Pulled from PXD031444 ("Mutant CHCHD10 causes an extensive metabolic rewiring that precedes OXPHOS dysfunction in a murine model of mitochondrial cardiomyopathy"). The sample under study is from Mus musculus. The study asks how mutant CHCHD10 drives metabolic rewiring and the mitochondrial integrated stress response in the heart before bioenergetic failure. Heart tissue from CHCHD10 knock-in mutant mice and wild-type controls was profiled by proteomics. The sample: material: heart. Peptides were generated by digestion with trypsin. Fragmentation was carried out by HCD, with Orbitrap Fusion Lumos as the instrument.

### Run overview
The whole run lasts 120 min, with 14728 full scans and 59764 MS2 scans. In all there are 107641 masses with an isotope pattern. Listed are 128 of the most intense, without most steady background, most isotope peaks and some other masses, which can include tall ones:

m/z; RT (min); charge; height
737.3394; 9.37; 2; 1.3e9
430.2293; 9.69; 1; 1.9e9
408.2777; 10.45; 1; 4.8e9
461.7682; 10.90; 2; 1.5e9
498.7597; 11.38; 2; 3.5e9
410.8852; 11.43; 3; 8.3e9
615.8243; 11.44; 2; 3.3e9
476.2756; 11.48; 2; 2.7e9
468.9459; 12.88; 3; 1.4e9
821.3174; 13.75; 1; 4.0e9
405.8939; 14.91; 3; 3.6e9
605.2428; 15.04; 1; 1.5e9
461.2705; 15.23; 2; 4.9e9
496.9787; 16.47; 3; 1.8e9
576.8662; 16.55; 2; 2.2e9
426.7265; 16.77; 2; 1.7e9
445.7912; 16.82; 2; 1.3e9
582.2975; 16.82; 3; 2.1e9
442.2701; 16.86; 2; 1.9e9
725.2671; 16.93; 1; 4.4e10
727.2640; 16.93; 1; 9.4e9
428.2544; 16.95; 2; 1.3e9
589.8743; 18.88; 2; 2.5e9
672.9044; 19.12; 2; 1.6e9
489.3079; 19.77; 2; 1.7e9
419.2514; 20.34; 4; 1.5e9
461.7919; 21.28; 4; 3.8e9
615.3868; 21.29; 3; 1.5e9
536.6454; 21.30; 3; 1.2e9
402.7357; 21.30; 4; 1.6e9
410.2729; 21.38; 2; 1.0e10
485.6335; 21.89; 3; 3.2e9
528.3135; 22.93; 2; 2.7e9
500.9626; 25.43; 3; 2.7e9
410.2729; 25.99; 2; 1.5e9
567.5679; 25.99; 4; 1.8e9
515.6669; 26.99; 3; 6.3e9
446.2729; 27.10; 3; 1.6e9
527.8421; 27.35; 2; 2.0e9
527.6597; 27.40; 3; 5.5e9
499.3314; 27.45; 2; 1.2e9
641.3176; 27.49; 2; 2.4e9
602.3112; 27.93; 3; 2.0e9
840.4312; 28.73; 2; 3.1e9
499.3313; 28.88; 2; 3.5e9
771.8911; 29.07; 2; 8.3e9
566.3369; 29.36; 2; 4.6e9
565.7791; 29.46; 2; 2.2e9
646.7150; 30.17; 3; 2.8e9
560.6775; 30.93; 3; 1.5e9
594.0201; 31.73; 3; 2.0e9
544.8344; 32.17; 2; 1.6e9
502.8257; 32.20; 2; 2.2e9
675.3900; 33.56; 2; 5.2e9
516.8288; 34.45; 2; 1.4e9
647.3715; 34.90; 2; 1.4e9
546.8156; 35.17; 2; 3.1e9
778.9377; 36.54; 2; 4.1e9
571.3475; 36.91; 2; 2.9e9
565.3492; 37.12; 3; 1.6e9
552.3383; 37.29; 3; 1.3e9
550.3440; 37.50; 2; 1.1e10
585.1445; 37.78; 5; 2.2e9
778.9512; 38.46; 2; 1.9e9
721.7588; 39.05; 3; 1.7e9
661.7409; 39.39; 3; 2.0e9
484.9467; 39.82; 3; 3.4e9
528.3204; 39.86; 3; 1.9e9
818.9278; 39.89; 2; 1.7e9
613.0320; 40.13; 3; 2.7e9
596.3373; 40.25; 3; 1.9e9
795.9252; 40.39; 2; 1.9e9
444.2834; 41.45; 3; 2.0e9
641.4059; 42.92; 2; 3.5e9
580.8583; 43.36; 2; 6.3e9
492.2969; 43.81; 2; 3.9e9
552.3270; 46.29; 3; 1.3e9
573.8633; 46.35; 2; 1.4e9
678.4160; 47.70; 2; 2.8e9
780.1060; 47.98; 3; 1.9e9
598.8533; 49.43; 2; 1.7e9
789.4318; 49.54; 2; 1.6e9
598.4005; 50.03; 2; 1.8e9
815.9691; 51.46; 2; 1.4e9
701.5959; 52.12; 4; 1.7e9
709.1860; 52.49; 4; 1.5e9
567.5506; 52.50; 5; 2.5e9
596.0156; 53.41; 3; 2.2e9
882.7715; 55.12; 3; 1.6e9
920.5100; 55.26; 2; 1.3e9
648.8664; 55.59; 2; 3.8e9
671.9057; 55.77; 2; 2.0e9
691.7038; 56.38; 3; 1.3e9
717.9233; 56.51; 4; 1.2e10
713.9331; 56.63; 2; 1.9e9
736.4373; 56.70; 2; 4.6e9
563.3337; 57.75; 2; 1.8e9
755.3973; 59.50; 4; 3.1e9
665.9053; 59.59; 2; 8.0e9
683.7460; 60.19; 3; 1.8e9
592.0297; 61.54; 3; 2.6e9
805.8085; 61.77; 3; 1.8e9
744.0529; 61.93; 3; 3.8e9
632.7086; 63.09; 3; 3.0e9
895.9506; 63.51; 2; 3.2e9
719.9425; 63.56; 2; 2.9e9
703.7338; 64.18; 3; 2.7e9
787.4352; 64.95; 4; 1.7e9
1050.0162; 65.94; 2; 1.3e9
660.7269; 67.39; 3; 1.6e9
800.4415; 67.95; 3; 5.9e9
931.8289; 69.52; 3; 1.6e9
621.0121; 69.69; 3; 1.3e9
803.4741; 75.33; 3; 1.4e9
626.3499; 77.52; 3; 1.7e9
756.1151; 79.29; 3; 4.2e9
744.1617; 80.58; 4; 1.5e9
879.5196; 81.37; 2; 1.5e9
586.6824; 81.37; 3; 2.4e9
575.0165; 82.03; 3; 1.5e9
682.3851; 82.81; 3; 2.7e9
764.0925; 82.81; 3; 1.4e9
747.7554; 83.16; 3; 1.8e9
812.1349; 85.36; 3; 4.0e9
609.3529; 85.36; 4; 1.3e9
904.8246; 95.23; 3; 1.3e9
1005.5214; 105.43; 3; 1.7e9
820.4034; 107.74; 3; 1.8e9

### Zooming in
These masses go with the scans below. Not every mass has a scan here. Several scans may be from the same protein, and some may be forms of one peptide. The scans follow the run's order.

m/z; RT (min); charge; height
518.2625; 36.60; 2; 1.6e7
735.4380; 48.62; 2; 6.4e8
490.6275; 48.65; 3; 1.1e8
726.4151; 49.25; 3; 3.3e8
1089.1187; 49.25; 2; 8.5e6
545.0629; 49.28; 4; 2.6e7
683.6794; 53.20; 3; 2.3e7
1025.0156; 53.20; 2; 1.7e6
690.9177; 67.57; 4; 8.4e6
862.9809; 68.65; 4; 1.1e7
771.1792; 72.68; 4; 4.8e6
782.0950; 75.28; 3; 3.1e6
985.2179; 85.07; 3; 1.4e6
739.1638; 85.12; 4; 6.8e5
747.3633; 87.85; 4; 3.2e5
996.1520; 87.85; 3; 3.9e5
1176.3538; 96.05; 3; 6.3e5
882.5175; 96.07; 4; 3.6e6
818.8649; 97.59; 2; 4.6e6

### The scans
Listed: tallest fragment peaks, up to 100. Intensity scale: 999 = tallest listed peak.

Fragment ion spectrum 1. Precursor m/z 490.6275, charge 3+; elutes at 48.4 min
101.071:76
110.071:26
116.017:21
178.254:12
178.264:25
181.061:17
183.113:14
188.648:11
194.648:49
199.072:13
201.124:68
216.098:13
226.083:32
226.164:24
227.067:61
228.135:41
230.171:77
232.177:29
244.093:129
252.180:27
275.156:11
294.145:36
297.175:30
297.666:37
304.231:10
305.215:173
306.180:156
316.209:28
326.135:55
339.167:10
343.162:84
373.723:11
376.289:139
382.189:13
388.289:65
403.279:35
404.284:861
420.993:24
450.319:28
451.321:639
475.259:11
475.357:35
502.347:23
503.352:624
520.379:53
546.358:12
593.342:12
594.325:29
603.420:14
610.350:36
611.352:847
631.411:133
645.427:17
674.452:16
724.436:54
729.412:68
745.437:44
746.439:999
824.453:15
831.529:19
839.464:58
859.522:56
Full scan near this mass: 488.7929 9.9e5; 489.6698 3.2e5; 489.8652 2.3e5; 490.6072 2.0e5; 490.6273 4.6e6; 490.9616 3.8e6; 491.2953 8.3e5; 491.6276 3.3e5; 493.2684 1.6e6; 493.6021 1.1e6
Peak annotations:
- y1, 451.321
- y1²⁺, 226.164
- y2, 611.352
- y2²⁺, 306.180
- y3, 724.436
- y4, 839.464
- b1, 404.284
- b2, 503.352
- b3, 631.411
- b4, 746.439
- b5, 859.522
- y2-H2O, 593.342
- y2-NH3, 594.325
- y2-NH3²⁺, 297.666
- y5-H2O²⁺, 475.259
- b4-NH3, 729.412
- a1, 376.289
- a2, 475.357
- a3, 603.420
- a5, 831.529
- int(QD-CO), 216.098
- int(VQ), 228.135
- int(QD), 244.093
- int(VQD), 343.162
- immonium Q, 101.071
- intact tag, 305.215
Possible identities:
1. (+304.21)-VVQDLC(+57.02)K(+304.21) (confident)
Source protein: Electron transfer flavoprotein subunit alpha, mitochondrial (Etfa, Q99LC5)

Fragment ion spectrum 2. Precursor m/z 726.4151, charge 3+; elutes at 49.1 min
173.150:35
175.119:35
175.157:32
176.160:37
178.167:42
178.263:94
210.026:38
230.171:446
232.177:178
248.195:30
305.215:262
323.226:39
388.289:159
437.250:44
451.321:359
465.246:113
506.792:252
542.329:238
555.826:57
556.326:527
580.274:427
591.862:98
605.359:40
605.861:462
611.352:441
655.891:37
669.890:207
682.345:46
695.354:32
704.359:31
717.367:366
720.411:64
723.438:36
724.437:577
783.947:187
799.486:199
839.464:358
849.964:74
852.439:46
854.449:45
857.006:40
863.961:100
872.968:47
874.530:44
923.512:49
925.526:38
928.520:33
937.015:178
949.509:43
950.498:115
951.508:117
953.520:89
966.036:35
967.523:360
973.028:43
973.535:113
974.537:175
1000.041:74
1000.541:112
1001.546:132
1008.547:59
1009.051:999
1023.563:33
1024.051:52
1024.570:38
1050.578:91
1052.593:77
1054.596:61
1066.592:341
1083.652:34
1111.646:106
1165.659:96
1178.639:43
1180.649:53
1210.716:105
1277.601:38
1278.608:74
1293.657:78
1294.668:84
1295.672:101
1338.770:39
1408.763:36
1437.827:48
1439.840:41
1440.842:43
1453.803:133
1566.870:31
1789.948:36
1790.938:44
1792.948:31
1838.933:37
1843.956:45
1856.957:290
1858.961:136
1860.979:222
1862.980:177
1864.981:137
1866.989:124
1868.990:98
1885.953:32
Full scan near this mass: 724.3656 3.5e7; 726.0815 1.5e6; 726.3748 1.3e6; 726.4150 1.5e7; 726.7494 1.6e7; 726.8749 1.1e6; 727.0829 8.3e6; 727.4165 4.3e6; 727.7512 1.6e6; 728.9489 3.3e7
Relative to scan 1, the neutral mass is about 707.36 Da heavier. Shared peaks include scan 1's y1, y2, y3 and y4. Moved by the same mass: that scan's b1 to 1111.646 (b4 here), b2 to 1210.716 (b5 here), b3 to 1338.770 (b6 here), b4 to 1453.803 (b7 here).
Peak annotations:
- y1, 451.321
- y2, 611.352
- y3, 724.437
- y4, 839.464
- y5, 967.523
- y6, 1066.592
- y7, 1165.659
- y8²⁺, 799.486
- y9²⁺, 857.006
- b1, 465.246
- b2, 580.274
- b3²⁺, 506.792
- b4, 1111.646
- b4²⁺, 556.326
- b5, 1210.716
- b5²⁺, 605.861
- b6, 1338.770
- b6²⁺, 669.890
- b7, 1453.803
- b8²⁺, 783.947
- b9²⁺, 863.961
- y5-H2O, 949.509
- y5-NH3, 950.498
- a1, 437.250
- a4, 1083.652
- prec-H2O³⁺, 720.411
- intact tag, 305.215
- y5-NH3 isotope, 951.508
Possible identities:
1. (+304.21)-C(+57.02)DK(+304.21)VVQDLC(+57.02)K(+304.21) (confident)
Source protein: Electron transfer flavoprotein subunit alpha, mitochondrial (Etfa, Q99LC5)

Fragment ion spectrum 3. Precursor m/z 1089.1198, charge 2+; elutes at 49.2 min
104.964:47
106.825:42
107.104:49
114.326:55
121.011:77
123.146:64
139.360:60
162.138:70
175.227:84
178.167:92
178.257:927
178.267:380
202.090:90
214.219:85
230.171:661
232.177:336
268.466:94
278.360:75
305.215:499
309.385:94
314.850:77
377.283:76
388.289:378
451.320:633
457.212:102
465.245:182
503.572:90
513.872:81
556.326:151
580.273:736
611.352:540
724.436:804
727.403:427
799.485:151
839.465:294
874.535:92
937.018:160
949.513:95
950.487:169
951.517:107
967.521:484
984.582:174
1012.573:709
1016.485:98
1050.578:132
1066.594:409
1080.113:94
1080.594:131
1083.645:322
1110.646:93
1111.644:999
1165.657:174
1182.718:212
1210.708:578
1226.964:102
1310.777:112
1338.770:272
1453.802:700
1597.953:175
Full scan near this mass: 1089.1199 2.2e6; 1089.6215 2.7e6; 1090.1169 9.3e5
Same neutral mass as scan 2, at another charge and at about the same time. The peaks in common include scan 2's y1, y2, y3, y4, y5, y6, y7 and y8²⁺.
Peak annotations:
- y1, 451.320
- y2, 611.352
- y3, 724.436
- y4, 839.465
- y5, 967.521
- y6, 1066.594
- y7, 1165.657
- y8, 1597.953
- y8²⁺, 799.485
- b1, 465.245
- b2, 580.273
- b3, 1012.573
- b4, 1111.644
- b5, 1210.708
- b6, 1338.770
- b7, 1453.802
- b7²⁺, 727.403
- y5-H2O, 949.513
- y5-NH3, 950.487
- a3, 984.582
- a4, 1083.645
- a5, 1182.718
- a6, 1310.777
- prec-H2O²⁺, 1080.113
- prec-NH3²⁺, 1080.594
- intact tag, 305.215
Possible identities:
1. (+304.21)-C(+57.02)DK(+304.21)VVQDLC(+57.02)K(+304.21) (confident)
Source protein: Electron transfer flavoprotein subunit alpha, mitochondrial (Etfa, Q99LC5)

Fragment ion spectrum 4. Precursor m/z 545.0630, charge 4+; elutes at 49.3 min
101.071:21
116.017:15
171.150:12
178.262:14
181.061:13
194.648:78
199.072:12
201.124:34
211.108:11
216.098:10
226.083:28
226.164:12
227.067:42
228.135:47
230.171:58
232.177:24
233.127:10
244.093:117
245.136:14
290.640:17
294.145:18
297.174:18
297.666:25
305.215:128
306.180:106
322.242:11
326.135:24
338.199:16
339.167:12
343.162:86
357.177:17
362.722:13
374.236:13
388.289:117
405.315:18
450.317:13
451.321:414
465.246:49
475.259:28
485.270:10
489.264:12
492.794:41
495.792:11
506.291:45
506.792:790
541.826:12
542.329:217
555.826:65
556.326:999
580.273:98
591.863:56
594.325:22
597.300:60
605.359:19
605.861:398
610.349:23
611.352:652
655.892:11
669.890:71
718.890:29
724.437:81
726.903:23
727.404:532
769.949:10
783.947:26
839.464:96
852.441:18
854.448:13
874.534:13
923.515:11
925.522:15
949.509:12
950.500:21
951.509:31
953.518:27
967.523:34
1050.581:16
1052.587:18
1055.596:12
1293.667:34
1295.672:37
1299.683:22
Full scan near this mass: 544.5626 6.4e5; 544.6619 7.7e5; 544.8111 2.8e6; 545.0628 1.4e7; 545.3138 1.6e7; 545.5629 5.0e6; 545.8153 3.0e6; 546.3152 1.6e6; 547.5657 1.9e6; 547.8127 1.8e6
Same neutral mass as scan 2, at another charge and at about the same time. Recurring here: that scan's b5²⁺, b6²⁺, b8²⁺, y1, y2, y3, y4 and y5.
Peak annotations:
- y1, 451.321
- y1²⁺, 226.164
- y2, 611.352
- y2²⁺, 306.180
- y3, 724.437
- y3²⁺, 362.722
- y4, 839.464
- y5, 967.523
- b1, 465.246
- b2, 580.273
- b3²⁺, 506.792
- b4²⁺, 556.326
- b5²⁺, 605.861
- b6²⁺, 669.890
- b7²⁺, 727.404
- b8²⁺, 783.947
- y2-NH3, 594.325
- y2-NH3²⁺, 297.666
- y5-H2O, 949.509
- y5-NH3, 950.500
- y5-H2O²⁺, 475.259
- b7-NH3²⁺, 718.890
- int(QD-CO), 216.098
- int(VQ), 228.135
- int(QD), 244.093
- int(VQD), 343.162
- int(QDL), 357.177
- immonium Q, 101.071
- intact tag, 305.215
Possible identities:
1. (+304.21)-C(+57.02)DK(+304.21)VVQDLC(+57.02)K(+304.21) (confident)
Source protein: Electron transfer flavoprotein subunit alpha, mitochondrial (Etfa, Q99LC5)

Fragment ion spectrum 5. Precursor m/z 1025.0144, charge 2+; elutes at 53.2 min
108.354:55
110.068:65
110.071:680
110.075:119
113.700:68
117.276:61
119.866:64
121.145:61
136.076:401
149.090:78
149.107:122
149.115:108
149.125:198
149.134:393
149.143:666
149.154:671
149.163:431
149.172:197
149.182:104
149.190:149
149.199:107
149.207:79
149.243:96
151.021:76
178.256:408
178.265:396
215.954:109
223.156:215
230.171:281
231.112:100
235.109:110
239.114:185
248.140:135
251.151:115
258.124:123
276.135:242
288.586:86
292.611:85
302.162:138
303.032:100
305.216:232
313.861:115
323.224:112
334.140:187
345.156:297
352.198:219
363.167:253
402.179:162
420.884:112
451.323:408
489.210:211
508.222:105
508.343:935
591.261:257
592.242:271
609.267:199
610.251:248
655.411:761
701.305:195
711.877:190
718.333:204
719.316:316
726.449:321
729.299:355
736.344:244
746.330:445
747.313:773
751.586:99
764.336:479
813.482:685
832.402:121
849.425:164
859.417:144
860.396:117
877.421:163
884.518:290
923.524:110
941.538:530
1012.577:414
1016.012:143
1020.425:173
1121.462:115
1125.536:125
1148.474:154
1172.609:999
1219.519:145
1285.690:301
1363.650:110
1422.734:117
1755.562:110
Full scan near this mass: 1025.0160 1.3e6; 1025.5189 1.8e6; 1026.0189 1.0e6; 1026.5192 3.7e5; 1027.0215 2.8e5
Peak annotations:
- y1, 451.323
- y2, 508.343
- y3, 655.411
- y4, 726.449
- y5, 813.482
- y6, 884.518
- y7, 941.538
- y8, 1012.577
- y9, 1172.609
- y10, 1285.690
- y11²⁺, 711.877
- b2, 276.135
- b3, 363.167
- b6, 764.336
- b7, 877.421
- y7-H2O, 923.524
- b2-H2O, 258.124
- b3-H2O, 345.156
- b4-H2O, 508.222
- b5-H2O, 609.267
- b5-NH3, 610.251
- b6-H2O, 746.330
- b6-NH3, 747.313
- b7-H2O, 859.417
- b7-NH3, 860.396
- b8-NH3, 1020.425
- b11-NH3, 1219.519
- a2, 248.140
- a6, 736.344
- a7, 849.425
- prec-H2O²⁺, 1016.012
- int(HI-CO), 223.156
- int(FS), 235.109
- int(TH), 239.114
- int(HI), 251.151
- int(THI), 352.198
- int(YTH), 402.179
- int(SYTH), 489.210
- immonium H, 110.071
- immonium Y, 136.076
- intact tag, 305.216
Possible identities:
1. QFSYTHIC(+57.02)AGASAFGK(+304.21) (confident)
Source protein: Electron transfer flavoprotein subunit alpha, mitochondrial (Etfa, Q99LC5)

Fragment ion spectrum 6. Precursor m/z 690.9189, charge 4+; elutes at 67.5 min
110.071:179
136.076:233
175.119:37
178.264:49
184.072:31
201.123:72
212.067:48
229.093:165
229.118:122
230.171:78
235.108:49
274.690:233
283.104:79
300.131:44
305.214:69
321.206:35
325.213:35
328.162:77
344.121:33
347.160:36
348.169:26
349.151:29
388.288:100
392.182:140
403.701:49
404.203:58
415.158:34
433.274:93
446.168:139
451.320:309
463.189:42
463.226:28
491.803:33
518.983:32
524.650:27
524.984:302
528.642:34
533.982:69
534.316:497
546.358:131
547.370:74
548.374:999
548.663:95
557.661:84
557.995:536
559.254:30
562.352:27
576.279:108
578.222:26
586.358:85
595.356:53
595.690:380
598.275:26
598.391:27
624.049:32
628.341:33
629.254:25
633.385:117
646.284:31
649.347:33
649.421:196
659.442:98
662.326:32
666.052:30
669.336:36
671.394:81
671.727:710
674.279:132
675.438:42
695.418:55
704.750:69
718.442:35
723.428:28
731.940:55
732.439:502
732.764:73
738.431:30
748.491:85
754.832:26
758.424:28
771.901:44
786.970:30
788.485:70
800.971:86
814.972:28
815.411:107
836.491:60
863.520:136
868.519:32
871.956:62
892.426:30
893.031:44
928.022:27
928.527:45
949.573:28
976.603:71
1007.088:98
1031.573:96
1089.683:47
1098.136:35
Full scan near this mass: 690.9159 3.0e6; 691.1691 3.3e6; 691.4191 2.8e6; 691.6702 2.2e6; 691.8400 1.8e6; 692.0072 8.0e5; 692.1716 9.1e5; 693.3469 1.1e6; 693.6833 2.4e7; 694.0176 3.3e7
Peak annotations:
- y1, 451.320
- y2, 548.374
- y2²⁺, 274.690
- y3, 649.421
- y3²⁺, 325.213
- y4, 748.491
- y5, 863.520
- y6, 976.603
- y7, 1089.683
- b1, 433.274
- b2, 546.358
- b3, 659.442
- b4, 788.485
- b6, 1031.573
- b7²⁺, 732.439
- b8²⁺, 800.971
- b8³⁺, 534.316
- b9²⁺, 836.491
- b9³⁺, 557.995
- b10²⁺, 893.031
- b10³⁺, 595.690
- b11²⁺, 949.573
- b11³⁺, 633.385
- b12²⁺, 1007.088
- b12³⁺, 671.727
- b13³⁺, 704.750
- b14³⁺, 738.431
- b7-H2O²⁺, 723.428
- b14-H2O²⁺, 1098.136
- int(VT), 201.123
- int(LD), 229.118
- immonium H, 110.071
- intact tag, 305.214
Possible identities:
1. (+304.21)-QIIEQDK(+304.21)HALLDVTPK(+304.21) (confident)
Source protein: Tight junction protein 2 (Tjp2, Q9Z0U1)

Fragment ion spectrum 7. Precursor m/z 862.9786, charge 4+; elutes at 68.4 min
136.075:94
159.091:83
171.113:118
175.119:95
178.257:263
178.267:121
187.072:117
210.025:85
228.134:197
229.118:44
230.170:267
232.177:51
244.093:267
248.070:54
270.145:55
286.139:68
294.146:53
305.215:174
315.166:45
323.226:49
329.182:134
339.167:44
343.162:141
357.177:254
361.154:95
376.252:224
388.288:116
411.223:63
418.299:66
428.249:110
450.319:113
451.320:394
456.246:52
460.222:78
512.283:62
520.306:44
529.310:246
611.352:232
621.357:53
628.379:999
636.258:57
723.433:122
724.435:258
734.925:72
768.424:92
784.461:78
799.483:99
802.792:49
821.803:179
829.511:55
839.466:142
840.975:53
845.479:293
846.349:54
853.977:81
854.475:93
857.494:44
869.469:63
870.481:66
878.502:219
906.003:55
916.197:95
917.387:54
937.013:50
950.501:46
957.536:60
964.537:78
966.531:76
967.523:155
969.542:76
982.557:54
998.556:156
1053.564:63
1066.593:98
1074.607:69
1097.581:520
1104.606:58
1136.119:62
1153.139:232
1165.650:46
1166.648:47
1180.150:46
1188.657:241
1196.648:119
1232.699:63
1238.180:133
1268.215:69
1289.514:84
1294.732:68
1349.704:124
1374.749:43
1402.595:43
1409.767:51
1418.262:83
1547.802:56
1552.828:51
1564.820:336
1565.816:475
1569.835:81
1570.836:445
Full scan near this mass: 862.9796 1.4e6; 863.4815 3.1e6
Relative to scan 3, this peptide measures about 1271.66 Da heavier. The peaks in common include that scan's y1, y2, y3, y4, y5, y6, y7 and y8²⁺.
Peak annotations:
- y1, 451.320
- y2, 611.352
- y3, 724.435
- y4, 839.466
- y5, 967.523
- y6, 1066.593
- y7, 1165.650
- y8²⁺, 799.483
- y10²⁺, 937.013
- y12³⁺, 802.792
- y13³⁺, 821.803
- y14³⁺, 845.479
- y15³⁺, 878.502
- y16³⁺, 916.197
- y17³⁺, 969.542
- y18³⁺, 998.556
- b2, 171.113
- b3, 228.134
- b4, 357.177
- b5, 456.246
- y5-NH3, 950.501
- b4-H2O, 339.167
- a4, 329.182
- a5, 428.249
- int(GGE), 244.093
- int(GEV), 286.139
- int(VQD), 343.162
- int(SC(+57.02)L), 361.154
- int(VSC(+57.02)L), 460.222
- intact tag, 305.215
- y7 isotope, 1166.648
Possible identities:
1. LGGEVSC(+57.02)LVAGTK(+304.21)C(+57.02)DK(+304.21)VVQDLC(+57.02)K(+304.21) (confident)
Source protein: Electron transfer flavoprotein subunit alpha, mitochondrial (Etfa, Q99LC5)

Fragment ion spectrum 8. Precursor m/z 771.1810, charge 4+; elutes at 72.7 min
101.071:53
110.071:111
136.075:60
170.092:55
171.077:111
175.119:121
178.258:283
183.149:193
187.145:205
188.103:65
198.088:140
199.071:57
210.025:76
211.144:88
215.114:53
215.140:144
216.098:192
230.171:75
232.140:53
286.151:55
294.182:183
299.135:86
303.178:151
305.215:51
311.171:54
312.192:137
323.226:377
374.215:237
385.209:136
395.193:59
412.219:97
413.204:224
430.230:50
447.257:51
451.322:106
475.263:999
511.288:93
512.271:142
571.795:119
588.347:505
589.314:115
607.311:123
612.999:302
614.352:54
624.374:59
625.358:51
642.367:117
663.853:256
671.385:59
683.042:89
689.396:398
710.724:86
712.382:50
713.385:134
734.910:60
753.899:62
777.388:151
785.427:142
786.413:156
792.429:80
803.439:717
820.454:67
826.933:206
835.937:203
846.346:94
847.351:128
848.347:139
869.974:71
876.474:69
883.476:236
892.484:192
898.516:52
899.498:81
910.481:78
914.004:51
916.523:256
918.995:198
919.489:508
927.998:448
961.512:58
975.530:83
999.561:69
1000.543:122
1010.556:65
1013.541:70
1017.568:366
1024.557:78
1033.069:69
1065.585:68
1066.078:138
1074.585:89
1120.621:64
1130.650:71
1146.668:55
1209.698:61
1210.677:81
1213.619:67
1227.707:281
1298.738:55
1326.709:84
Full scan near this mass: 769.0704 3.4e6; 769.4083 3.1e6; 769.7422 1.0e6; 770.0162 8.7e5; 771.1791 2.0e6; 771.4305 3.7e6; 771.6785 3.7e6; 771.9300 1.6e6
Peak annotations:
- y1, 175.119
- y2, 232.140
- y3, 303.178
- y4, 374.215
- y5, 475.263
- y6, 588.347
- y7, 689.396
- y8, 803.439
- y9, 916.523
- y10, 1017.568
- y11, 1130.650
- y12, 1227.707
- y12²⁺, 614.352
- y13, 1298.738
- b8, 1146.668
- b9²⁺, 642.367
- b11²⁺, 734.910
- b12²⁺, 792.429
- b13²⁺, 835.937
- b14²⁺, 892.484
- b15²⁺, 927.998
- b17²⁺, 1033.069
- y2-NH3, 215.114
- y3-NH3, 286.151
- y7-H2O, 671.385
- y8-H2O, 785.427
- y8-NH3, 786.413
- y9-H2O, 898.516
- y9-NH3, 899.498
- y10-H2O, 999.561
- y10-NH3, 1000.543
- y12-H2O, 1209.698
- y12-NH3, 1210.677
- b13-H2O²⁺, 826.933
- b14-H2O²⁺, 883.476
- b15-H2O²⁺, 918.995
- b15-NH3²⁺, 919.489
- b17-NH3²⁺, 1024.557
- b18-H2O²⁺, 1074.585
- int(PI-CO), 183.149
- int(TL-CO), 187.145
- int(NT-CO), 188.103
- int(NT-H2O), 198.088
- int(PI), 211.144
- int(TL), 215.140
- int(NT), 216.098
- int(PIT-H2O), 294.182
- int(PIT), 312.192
- int(TLNT), 430.230
- immonium Q, 101.071
- immonium H, 110.071
- intact tag, 305.215
Possible identities:
1. (+304.21)-QSTLVIAEHANDSLAPITLNTITAAGR (confident)
Source protein: Electron transfer flavoprotein subunit alpha, mitochondrial (Etfa, Q99LC5)

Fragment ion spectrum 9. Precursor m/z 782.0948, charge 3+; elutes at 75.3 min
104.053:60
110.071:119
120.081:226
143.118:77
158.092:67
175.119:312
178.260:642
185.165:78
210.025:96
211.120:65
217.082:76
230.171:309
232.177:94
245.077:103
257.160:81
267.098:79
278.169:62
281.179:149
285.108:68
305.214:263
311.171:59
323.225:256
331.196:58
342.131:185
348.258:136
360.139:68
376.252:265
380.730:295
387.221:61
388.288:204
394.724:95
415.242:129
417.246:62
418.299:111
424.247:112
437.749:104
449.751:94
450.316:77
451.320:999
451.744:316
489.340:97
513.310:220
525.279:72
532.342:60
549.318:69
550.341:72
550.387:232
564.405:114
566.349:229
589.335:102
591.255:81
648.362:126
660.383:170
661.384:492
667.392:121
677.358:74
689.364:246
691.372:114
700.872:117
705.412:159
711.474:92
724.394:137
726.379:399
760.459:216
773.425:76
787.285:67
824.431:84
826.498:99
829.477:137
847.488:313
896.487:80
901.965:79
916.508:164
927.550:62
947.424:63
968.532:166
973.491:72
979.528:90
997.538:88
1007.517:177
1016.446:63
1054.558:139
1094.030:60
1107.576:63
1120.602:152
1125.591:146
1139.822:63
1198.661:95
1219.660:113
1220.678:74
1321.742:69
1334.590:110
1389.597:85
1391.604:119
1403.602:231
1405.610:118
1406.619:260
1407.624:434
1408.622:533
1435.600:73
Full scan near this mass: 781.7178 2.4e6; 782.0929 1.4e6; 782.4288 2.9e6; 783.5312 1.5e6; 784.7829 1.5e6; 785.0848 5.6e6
Peak annotations:
- y1, 451.320
- y2, 566.349
- y3, 726.379
- y4, 896.487
- y5, 997.538
- y6, 1054.558
- y7, 1125.591
- b1, 418.299
- b3, 532.342
- b4, 661.384
- b5, 760.459
- b6, 847.488
- b7, 1007.517
- b8, 1120.602
- b9, 1219.660
- y2-NH3, 549.318
- y5-H2O, 979.528
- y7-H2O, 1107.576
- b6-H2O, 829.477
- immonium K(ac), 143.118
- intact tag, 305.214
Possible identities:
1. (+304.21)-LGGEVSC(+57.02)LVAGTK(+42.01)C(+57.02)DK(+304.21) (probable)
Source protein: Electron transfer flavoprotein subunit alpha, mitochondrial (Etfa, Q99LC5)

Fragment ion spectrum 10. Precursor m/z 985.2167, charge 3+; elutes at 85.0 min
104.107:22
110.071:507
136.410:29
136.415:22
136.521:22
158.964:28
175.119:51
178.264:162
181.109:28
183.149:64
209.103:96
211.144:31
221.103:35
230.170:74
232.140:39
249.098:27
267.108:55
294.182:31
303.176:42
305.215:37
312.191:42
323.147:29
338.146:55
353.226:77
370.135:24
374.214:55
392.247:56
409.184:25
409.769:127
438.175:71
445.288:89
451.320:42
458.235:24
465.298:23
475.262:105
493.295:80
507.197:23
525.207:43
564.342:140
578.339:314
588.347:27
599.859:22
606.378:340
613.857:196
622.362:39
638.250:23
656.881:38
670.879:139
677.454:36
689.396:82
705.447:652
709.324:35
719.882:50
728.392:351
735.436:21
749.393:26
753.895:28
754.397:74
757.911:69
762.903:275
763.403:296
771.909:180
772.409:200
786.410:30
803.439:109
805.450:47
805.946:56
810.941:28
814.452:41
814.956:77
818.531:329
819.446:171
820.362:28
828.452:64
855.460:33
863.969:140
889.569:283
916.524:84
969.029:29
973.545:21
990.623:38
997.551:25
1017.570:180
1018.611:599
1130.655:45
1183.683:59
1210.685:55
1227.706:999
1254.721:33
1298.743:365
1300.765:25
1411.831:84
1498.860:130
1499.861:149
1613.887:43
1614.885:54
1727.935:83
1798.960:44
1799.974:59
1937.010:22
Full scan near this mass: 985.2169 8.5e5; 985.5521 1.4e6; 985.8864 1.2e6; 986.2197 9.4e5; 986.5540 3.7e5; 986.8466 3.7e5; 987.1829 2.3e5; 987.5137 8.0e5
Compared with scan 8, the neutral mass is about 128.07 Da lighter. Recurring here: scan 8's y6, y7, y8, y9, y10, y11, y12 and y13. Moved by the same mass, divided by the ion's charge: that scan's b8 to 1018.611 (b7 here), b9²⁺ to 578.339 (b8²⁺ here), b11²⁺ to 670.879 (b10²⁺ here), b12²⁺ to 728.392 (b11²⁺ here), b13²⁺ to 771.909 (b12²⁺ here).
Peak annotations:
- y1, 175.119
- y2, 232.140
- y3, 303.176
- y4, 374.214
- y5, 475.262
- y6, 588.347
- y7, 689.396
- y8, 803.439
- y9, 916.524
- y10, 1017.570
- y11, 1130.655
- y12, 1227.706
- y13, 1298.743
- y14, 1411.831
- y15, 1498.860
- y16, 1613.887
- y17, 1727.935
- y18, 1798.960
- b1, 392.247
- b2, 493.295
- b3, 606.378
- b4, 705.447
- b5, 818.531
- b6, 889.569
- b7, 1018.611
- b8²⁺, 578.339
- b9²⁺, 613.857
- b10²⁺, 670.879
- b11²⁺, 728.392
- b12²⁺, 771.909
- b13²⁺, 828.452
- b14²⁺, 863.969
- b16²⁺, 969.029
- y5-NH3, 458.235
- y8-NH3, 786.410
- y12-NH3, 1210.685
- b11-NH3²⁺, 719.882
- b12-H2O²⁺, 762.903
- b13-H2O²⁺, 819.446
- b14-NH3²⁺, 855.460
- a2, 465.298
- a4, 677.454
- a7, 990.623
- int(HA-CO), 181.109
- int(PI-CO), 183.149
- int(HA), 209.103
- int(PI), 211.144
- int(EH-H2O), 249.098
- int(EH), 267.108
- int(PIT-H2O), 294.182
- int(PIT), 312.191
- int(HAN), 323.147
- int(AEH), 338.146
- int(AEHA), 409.184
- int(HAND), 438.175
- immonium H, 110.071
- intact tag, 305.215
- b12-H2O²⁺ isotope, 763.403
- b12²⁺ isotope, 772.409
- y15 isotope, 1499.861
- y16 isotope, 1614.885
- y18 isotope, 1799.974
Possible identities:
1. (+304.21)-STLVIAEHANDSLAPITLNTITAAGR (confident)
Source protein: Electron transfer flavoprotein subunit alpha, mitochondrial (Etfa, Q99LC5)

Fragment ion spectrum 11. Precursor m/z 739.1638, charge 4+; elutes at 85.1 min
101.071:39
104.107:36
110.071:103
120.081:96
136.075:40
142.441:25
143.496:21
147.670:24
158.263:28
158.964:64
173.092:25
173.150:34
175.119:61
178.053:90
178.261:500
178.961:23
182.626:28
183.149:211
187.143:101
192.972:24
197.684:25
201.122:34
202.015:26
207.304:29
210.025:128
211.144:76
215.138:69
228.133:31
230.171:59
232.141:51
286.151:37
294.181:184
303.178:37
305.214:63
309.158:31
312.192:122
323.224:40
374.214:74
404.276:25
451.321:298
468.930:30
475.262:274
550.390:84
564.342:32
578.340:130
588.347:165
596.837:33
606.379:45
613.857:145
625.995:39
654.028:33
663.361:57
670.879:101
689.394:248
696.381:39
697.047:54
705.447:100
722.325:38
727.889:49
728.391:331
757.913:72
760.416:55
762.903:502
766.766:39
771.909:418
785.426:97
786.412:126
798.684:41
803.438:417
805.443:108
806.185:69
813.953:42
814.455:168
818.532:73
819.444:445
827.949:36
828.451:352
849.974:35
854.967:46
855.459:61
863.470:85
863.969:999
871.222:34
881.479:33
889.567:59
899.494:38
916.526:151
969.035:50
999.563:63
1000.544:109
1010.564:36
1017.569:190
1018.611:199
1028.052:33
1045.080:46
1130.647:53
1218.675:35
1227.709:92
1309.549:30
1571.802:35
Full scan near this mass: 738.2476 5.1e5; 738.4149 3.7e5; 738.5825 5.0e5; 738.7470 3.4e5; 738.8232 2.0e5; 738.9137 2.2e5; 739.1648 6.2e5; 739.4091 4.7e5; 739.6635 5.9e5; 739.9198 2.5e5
The same neutral mass as scan 10, at another charge and at about the same time. Recurring here: that scan's y5, y6, y7, y8, y9, y10, y11 and y12.
Peak annotations:
- y1, 175.119
- y2, 232.141
- y3, 303.178
- y4, 374.214
- y5, 475.262
- y6, 588.347
- y7, 689.394
- y8, 803.438
- y9, 916.526
- y10, 1017.569
- y11, 1130.647
- y12, 1227.709
- b3, 606.379
- b4, 705.447
- b5, 818.532
- b6, 889.567
- b7, 1018.611
- b8²⁺, 578.340
- b9²⁺, 613.857
- b10²⁺, 670.879
- b11²⁺, 728.391
- b12²⁺, 771.909
- b13²⁺, 828.451
- b14²⁺, 863.969
- b16²⁺, 969.035
- y3-NH3, 286.151
- y8-H2O, 785.426
- y8-NH3, 786.412
- y9-NH3, 899.494
- y10-H2O, 999.563
- y10-NH3, 1000.544
- b12-H2O²⁺, 762.903
- b13-H2O²⁺, 819.444
- b14-H2O²⁺, 854.967
- b14-NH3²⁺, 855.459
- b17-H2O²⁺, 1010.564
- int(TA), 173.092
- int(PI-CO), 183.149
- int(TL-CO), 187.143
- int(SL), 201.122
- int(PI), 211.144
- int(TL), 215.138
- int(LN), 228.133
- int(PIT-H2O), 294.181
- int(PIT), 312.192
- immonium H, 110.071
- intact tag, 305.214
Possible identities:
1. (+304.21)-STLVIAEHANDSLAPITLNTITAAGR (confident)
Source protein: Electron transfer flavoprotein subunit alpha, mitochondrial (Etfa, Q99LC5)

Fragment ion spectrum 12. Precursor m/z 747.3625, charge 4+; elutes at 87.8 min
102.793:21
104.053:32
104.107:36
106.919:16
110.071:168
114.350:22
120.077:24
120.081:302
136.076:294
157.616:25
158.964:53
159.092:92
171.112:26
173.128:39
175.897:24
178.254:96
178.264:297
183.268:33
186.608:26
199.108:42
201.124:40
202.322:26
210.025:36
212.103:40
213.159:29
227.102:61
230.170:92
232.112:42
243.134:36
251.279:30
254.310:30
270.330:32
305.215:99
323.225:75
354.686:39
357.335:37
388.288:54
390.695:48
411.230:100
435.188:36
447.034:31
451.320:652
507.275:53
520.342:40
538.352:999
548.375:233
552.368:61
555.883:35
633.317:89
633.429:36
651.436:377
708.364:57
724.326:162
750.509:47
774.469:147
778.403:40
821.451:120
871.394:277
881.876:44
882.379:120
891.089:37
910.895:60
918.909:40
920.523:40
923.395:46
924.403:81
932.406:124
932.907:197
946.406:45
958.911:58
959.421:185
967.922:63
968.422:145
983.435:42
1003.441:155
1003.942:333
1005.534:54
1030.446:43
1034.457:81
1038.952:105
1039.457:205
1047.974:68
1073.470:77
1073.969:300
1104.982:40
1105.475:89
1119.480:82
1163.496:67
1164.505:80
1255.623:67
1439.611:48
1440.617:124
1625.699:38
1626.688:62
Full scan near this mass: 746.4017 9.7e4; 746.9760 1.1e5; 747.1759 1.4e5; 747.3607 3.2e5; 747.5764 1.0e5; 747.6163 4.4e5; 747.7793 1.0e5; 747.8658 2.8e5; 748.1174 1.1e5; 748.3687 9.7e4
Peak annotations:
- y1, 451.320
- y2, 538.352
- y3, 651.436
- y4, 750.509
- b2, 507.275
- b4, 724.326
- b5, 871.394
- b6, 1034.457
- b7, 1163.496
- b9, 1439.611
- b10, 1625.699
- b11²⁺, 881.876
- b12²⁺, 932.406
- b13²⁺, 967.922
- b14²⁺, 1003.441
- b15²⁺, 1038.952
- y2-H2O, 520.342
- y3-H2O, 633.429
- b12-H2O²⁺, 923.395
- b13-H2O²⁺, 958.911
- int(LS-CO), 173.128
- int(LS), 201.124
- int(VL), 213.159
- immonium H, 110.071
- immonium F, 120.081
- immonium Y, 136.076
- immonium W, 159.092
- intact tag, 305.215
- b12²⁺ isotope, 932.907
- b14²⁺ isotope, 1003.942
- b15²⁺ isotope, 1039.457
- b7 isotope, 1164.505
Possible identities:
1. (+304.21)-SDGC(+57.02)FYEFEWHTAAAC(+57.02)VLSK(+304.21) (confident)
Source protein: Cation-independent mannose-6-phosphate receptor (Igf2r, Q07113)

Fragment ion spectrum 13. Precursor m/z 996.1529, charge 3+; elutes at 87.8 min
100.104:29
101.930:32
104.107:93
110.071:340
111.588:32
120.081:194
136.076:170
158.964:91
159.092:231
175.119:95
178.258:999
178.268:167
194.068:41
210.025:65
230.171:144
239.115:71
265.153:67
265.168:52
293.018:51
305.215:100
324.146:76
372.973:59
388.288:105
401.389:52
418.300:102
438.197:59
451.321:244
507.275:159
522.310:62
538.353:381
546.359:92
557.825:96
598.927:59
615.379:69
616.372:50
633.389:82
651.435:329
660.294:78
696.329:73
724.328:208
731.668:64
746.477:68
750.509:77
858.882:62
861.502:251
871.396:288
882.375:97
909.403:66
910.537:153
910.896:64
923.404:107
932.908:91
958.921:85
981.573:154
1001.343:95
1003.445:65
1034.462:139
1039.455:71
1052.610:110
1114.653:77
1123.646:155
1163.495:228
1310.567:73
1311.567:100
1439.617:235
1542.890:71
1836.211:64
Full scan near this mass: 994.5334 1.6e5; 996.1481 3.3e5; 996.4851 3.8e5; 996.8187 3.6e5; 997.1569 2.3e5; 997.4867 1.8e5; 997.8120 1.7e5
The same neutral mass as scan 12, in a different charge state and at about the same time. Recurring here: that scan's b6, b7, b9, b14²⁺, y1, y2, y3 and y4.
Peak annotations:
- y1, 451.321
- y2, 538.353
- y3, 651.435
- y4, 750.509
- y5, 910.537
- y6, 981.573
- y7, 1052.610
- y8, 1123.646
- b2, 507.275
- b4, 724.328
- b5, 871.396
- b6, 1034.462
- b7, 1163.495
- b8, 1310.567
- b9, 1439.617
- b14²⁺, 1003.445
- b12-H2O²⁺, 923.404
- b13-H2O²⁺, 958.921
- a4, 696.329
- int(HT), 239.115
- int(WH), 324.146
- immonium H, 110.071
- immonium F, 120.081
- immonium Y, 136.076
- immonium W, 159.092
- intact tag, 305.215
- b8 isotope, 1311.567
Possible identities:
1. (+304.21)-SDGC(+57.02)FYEFEWHTAAAC(+57.02)VLSK(+304.21) (confident)
Source protein: Cation-independent mannose-6-phosphate receptor (Igf2r, Q07113)

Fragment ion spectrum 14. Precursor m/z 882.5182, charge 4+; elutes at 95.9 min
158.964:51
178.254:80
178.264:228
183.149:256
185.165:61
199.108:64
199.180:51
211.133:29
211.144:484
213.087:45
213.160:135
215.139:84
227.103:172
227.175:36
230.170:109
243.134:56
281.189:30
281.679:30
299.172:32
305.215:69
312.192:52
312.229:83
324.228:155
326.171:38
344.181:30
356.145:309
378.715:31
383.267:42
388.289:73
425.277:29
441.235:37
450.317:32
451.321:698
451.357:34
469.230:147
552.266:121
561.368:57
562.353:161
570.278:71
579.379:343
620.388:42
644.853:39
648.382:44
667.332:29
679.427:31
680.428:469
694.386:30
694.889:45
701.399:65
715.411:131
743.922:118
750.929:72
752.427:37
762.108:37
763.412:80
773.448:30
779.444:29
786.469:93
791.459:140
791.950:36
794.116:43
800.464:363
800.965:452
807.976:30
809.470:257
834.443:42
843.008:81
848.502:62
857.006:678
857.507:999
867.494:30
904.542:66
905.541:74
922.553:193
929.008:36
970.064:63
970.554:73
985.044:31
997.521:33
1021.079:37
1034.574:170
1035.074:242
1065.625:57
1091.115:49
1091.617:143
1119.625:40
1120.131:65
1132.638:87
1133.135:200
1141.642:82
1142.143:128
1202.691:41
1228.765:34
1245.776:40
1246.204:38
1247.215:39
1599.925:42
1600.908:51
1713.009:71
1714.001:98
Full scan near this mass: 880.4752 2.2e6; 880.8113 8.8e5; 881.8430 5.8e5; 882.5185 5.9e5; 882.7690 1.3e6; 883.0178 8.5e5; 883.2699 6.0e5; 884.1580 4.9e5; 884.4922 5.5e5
Peak annotations:
- y1, 451.321
- y2, 579.379
- y3, 680.428
- y4, 809.470
- y5, 922.553
- y8, 1245.776
- b2, 213.160
- b3, 312.229
- b4, 383.267
- b6, 648.382
- b7, 763.412
- b8, 834.443
- b9, 997.521
- b10²⁺, 715.411
- b11²⁺, 743.922
- b12, 1599.925
- b12²⁺, 800.464
- b13, 1713.009
- b13²⁺, 857.006
- b16²⁺, 1034.574
- b17²⁺, 1091.115
- b18²⁺, 1141.642
- y2-H2O, 561.368
- y2-NH3, 562.353
- y2-NH3²⁺, 281.679
- y4-H2O, 791.459
- y5-H2O, 904.542
- y11-NH3²⁺, 786.469
- b12-NH3²⁺, 791.950
- b18-H2O²⁺, 1132.638
- b18-NH3²⁺, 1133.135
- a2, 185.165
- a6, 620.388
- int(LP-CO), 183.149
- int(TP), 199.108
- int(LL-CO), 199.180
- int(LP), 211.144
- int(LT), 215.139
- int(PE), 227.103
- int(LL), 227.175
- int(EL), 243.134
- int(VAQ), 299.172
- int(LTP), 312.192
- int(LLP), 324.228
- int(ELT-H2O), 326.171
- int(ELT), 344.181
- int(PEE), 356.145
- int(LTPL), 425.277
- int(ELTP), 441.235
- int(LPEE), 469.230
- int(PEELT), 570.278
- int(PEELTP), 667.332
- intact tag, 305.215
- b12²⁺ isotope, 800.965
- b13²⁺ isotope, 857.507
- y5-H2O isotope, 905.541
- b16²⁺ isotope, 1035.074
- b18²⁺ isotope, 1142.143
- b13 isotope, 1714.001
Possible identities:
1. VLVAQHDAYK(+304.21)GLLPEELTPLILETQK(+304.21) (confident)
Source protein: Electron transfer flavoprotein subunit alpha, mitochondrial (Etfa, Q99LC5)

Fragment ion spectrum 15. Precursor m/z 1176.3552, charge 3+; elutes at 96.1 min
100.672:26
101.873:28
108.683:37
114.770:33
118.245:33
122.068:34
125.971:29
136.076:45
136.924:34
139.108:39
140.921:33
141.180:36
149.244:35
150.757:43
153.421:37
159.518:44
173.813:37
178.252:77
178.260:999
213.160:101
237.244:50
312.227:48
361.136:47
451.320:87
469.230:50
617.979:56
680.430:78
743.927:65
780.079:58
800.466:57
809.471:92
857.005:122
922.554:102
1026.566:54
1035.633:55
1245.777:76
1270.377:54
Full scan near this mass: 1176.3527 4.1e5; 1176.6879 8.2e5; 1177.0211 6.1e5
Same neutral mass as scan 14, at another charge and at about the same time. Recurring here: scan 14's b11²⁺, b12²⁺, b13²⁺, y1, y3, y4, y5 and y8.
Peak annotations:
- y1, 451.320
- y3, 680.430
- y4, 809.471
- y5, 922.554
- y6, 1035.633
- y8, 1245.777
- b2, 213.160
- b3, 312.227
- b11²⁺, 743.927
- b12²⁺, 800.466
- b13²⁺, 857.005
- int(LPEE), 469.230
- immonium Y, 136.076
Possible identities:
1. VLVAQHDAYK(+304.21)GLLPEELTPLILETQK(+304.21) (probable)
Source protein: Electron transfer flavoprotein subunit alpha, mitochondrial (Etfa, Q99LC5)

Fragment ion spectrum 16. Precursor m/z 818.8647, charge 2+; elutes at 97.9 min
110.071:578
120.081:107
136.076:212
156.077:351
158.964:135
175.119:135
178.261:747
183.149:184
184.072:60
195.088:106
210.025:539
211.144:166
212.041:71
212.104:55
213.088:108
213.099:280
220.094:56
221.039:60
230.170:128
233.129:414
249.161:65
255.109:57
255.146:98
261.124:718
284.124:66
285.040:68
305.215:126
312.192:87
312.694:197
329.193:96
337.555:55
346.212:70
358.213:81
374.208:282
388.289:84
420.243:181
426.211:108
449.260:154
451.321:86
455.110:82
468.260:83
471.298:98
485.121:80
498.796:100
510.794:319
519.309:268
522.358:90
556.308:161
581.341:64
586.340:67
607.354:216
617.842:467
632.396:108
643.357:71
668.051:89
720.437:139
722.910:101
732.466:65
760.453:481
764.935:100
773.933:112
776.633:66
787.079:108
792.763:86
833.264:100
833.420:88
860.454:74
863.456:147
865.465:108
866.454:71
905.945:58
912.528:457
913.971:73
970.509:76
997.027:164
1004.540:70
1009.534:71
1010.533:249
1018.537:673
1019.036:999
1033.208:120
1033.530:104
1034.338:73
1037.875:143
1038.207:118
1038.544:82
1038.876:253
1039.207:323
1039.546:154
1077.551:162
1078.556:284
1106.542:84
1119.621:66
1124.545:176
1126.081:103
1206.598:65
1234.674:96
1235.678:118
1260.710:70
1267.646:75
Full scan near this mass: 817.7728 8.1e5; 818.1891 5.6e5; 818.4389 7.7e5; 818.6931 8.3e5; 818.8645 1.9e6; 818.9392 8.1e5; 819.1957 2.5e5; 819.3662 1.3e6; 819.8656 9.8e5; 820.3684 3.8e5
Peak annotations: none made
Possible identities: no peptide assigned

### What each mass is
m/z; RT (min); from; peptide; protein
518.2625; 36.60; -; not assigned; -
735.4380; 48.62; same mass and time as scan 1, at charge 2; (+304.21)-VVQDLC(+57.02)K(+304.21); Etfa
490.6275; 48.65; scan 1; (+304.21)-VVQDLC(+57.02)K(+304.21); Etfa
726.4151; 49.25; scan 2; (+304.21)-C(+57.02)DK(+304.21)VVQDLC(+57.02)K(+304.21); Etfa
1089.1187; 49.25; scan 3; (+304.21)-C(+57.02)DK(+304.21)VVQDLC(+57.02)K(+304.21); Etfa
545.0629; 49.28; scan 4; (+304.21)-C(+57.02)DK(+304.21)VVQDLC(+57.02)K(+304.21); Etfa
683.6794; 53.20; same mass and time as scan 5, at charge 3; QFSYTHIC(+57.02)AGASAFGK(+304.21); Etfa
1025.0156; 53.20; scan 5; QFSYTHIC(+57.02)AGASAFGK(+304.21); Etfa
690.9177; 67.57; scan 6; (+304.21)-QIIEQDK(+304.21)HALLDVTPK(+304.21); Tjp2
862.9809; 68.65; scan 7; LGGEVSC(+57.02)LVAGTK(+304.21)C(+57.02)DK(+304.21)VVQDLC(+57.02)K(+304.21); Etfa
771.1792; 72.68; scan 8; (+304.21)-QSTLVIAEHANDSLAPITLNTITAAGR; Etfa
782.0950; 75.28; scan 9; (+304.21)-LGGEVSC(+57.02)LVAGTK(+42.01)C(+57.02)DK(+304.21); Etfa
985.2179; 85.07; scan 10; (+304.21)-STLVIAEHANDSLAPITLNTITAAGR; Etfa
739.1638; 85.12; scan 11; (+304.21)-STLVIAEHANDSLAPITLNTITAAGR; Etfa
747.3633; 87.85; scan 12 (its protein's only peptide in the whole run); (+304.21)-SDGC(+57.02)FYEFEWHTAAAC(+57.02)VLSK(+304.21); Igf2r (rests on one peptide)
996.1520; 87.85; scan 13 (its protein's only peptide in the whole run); (+304.21)-SDGC(+57.02)FYEFEWHTAAAC(+57.02)VLSK(+304.21); Igf2r (rests on one peptide)
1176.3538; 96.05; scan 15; VLVAQHDAYK(+304.21)GLLPEELTPLILETQK(+304.21); Etfa
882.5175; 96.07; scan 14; VLVAQHDAYK(+304.21)GLLPEELTPLILETQK(+304.21); Etfa
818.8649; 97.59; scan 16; not assigned; -

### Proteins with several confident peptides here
- Scans 1, 2, 3, 4, 5, 7, 8, 9, 10, 11, 14 and 15: 8 peptides of Electron transfer flavoprotein subunit alpha, mitochondrial (Etfa, Q99LC5). These scans cover residues 20-69 and 76-117 of its 333 residues.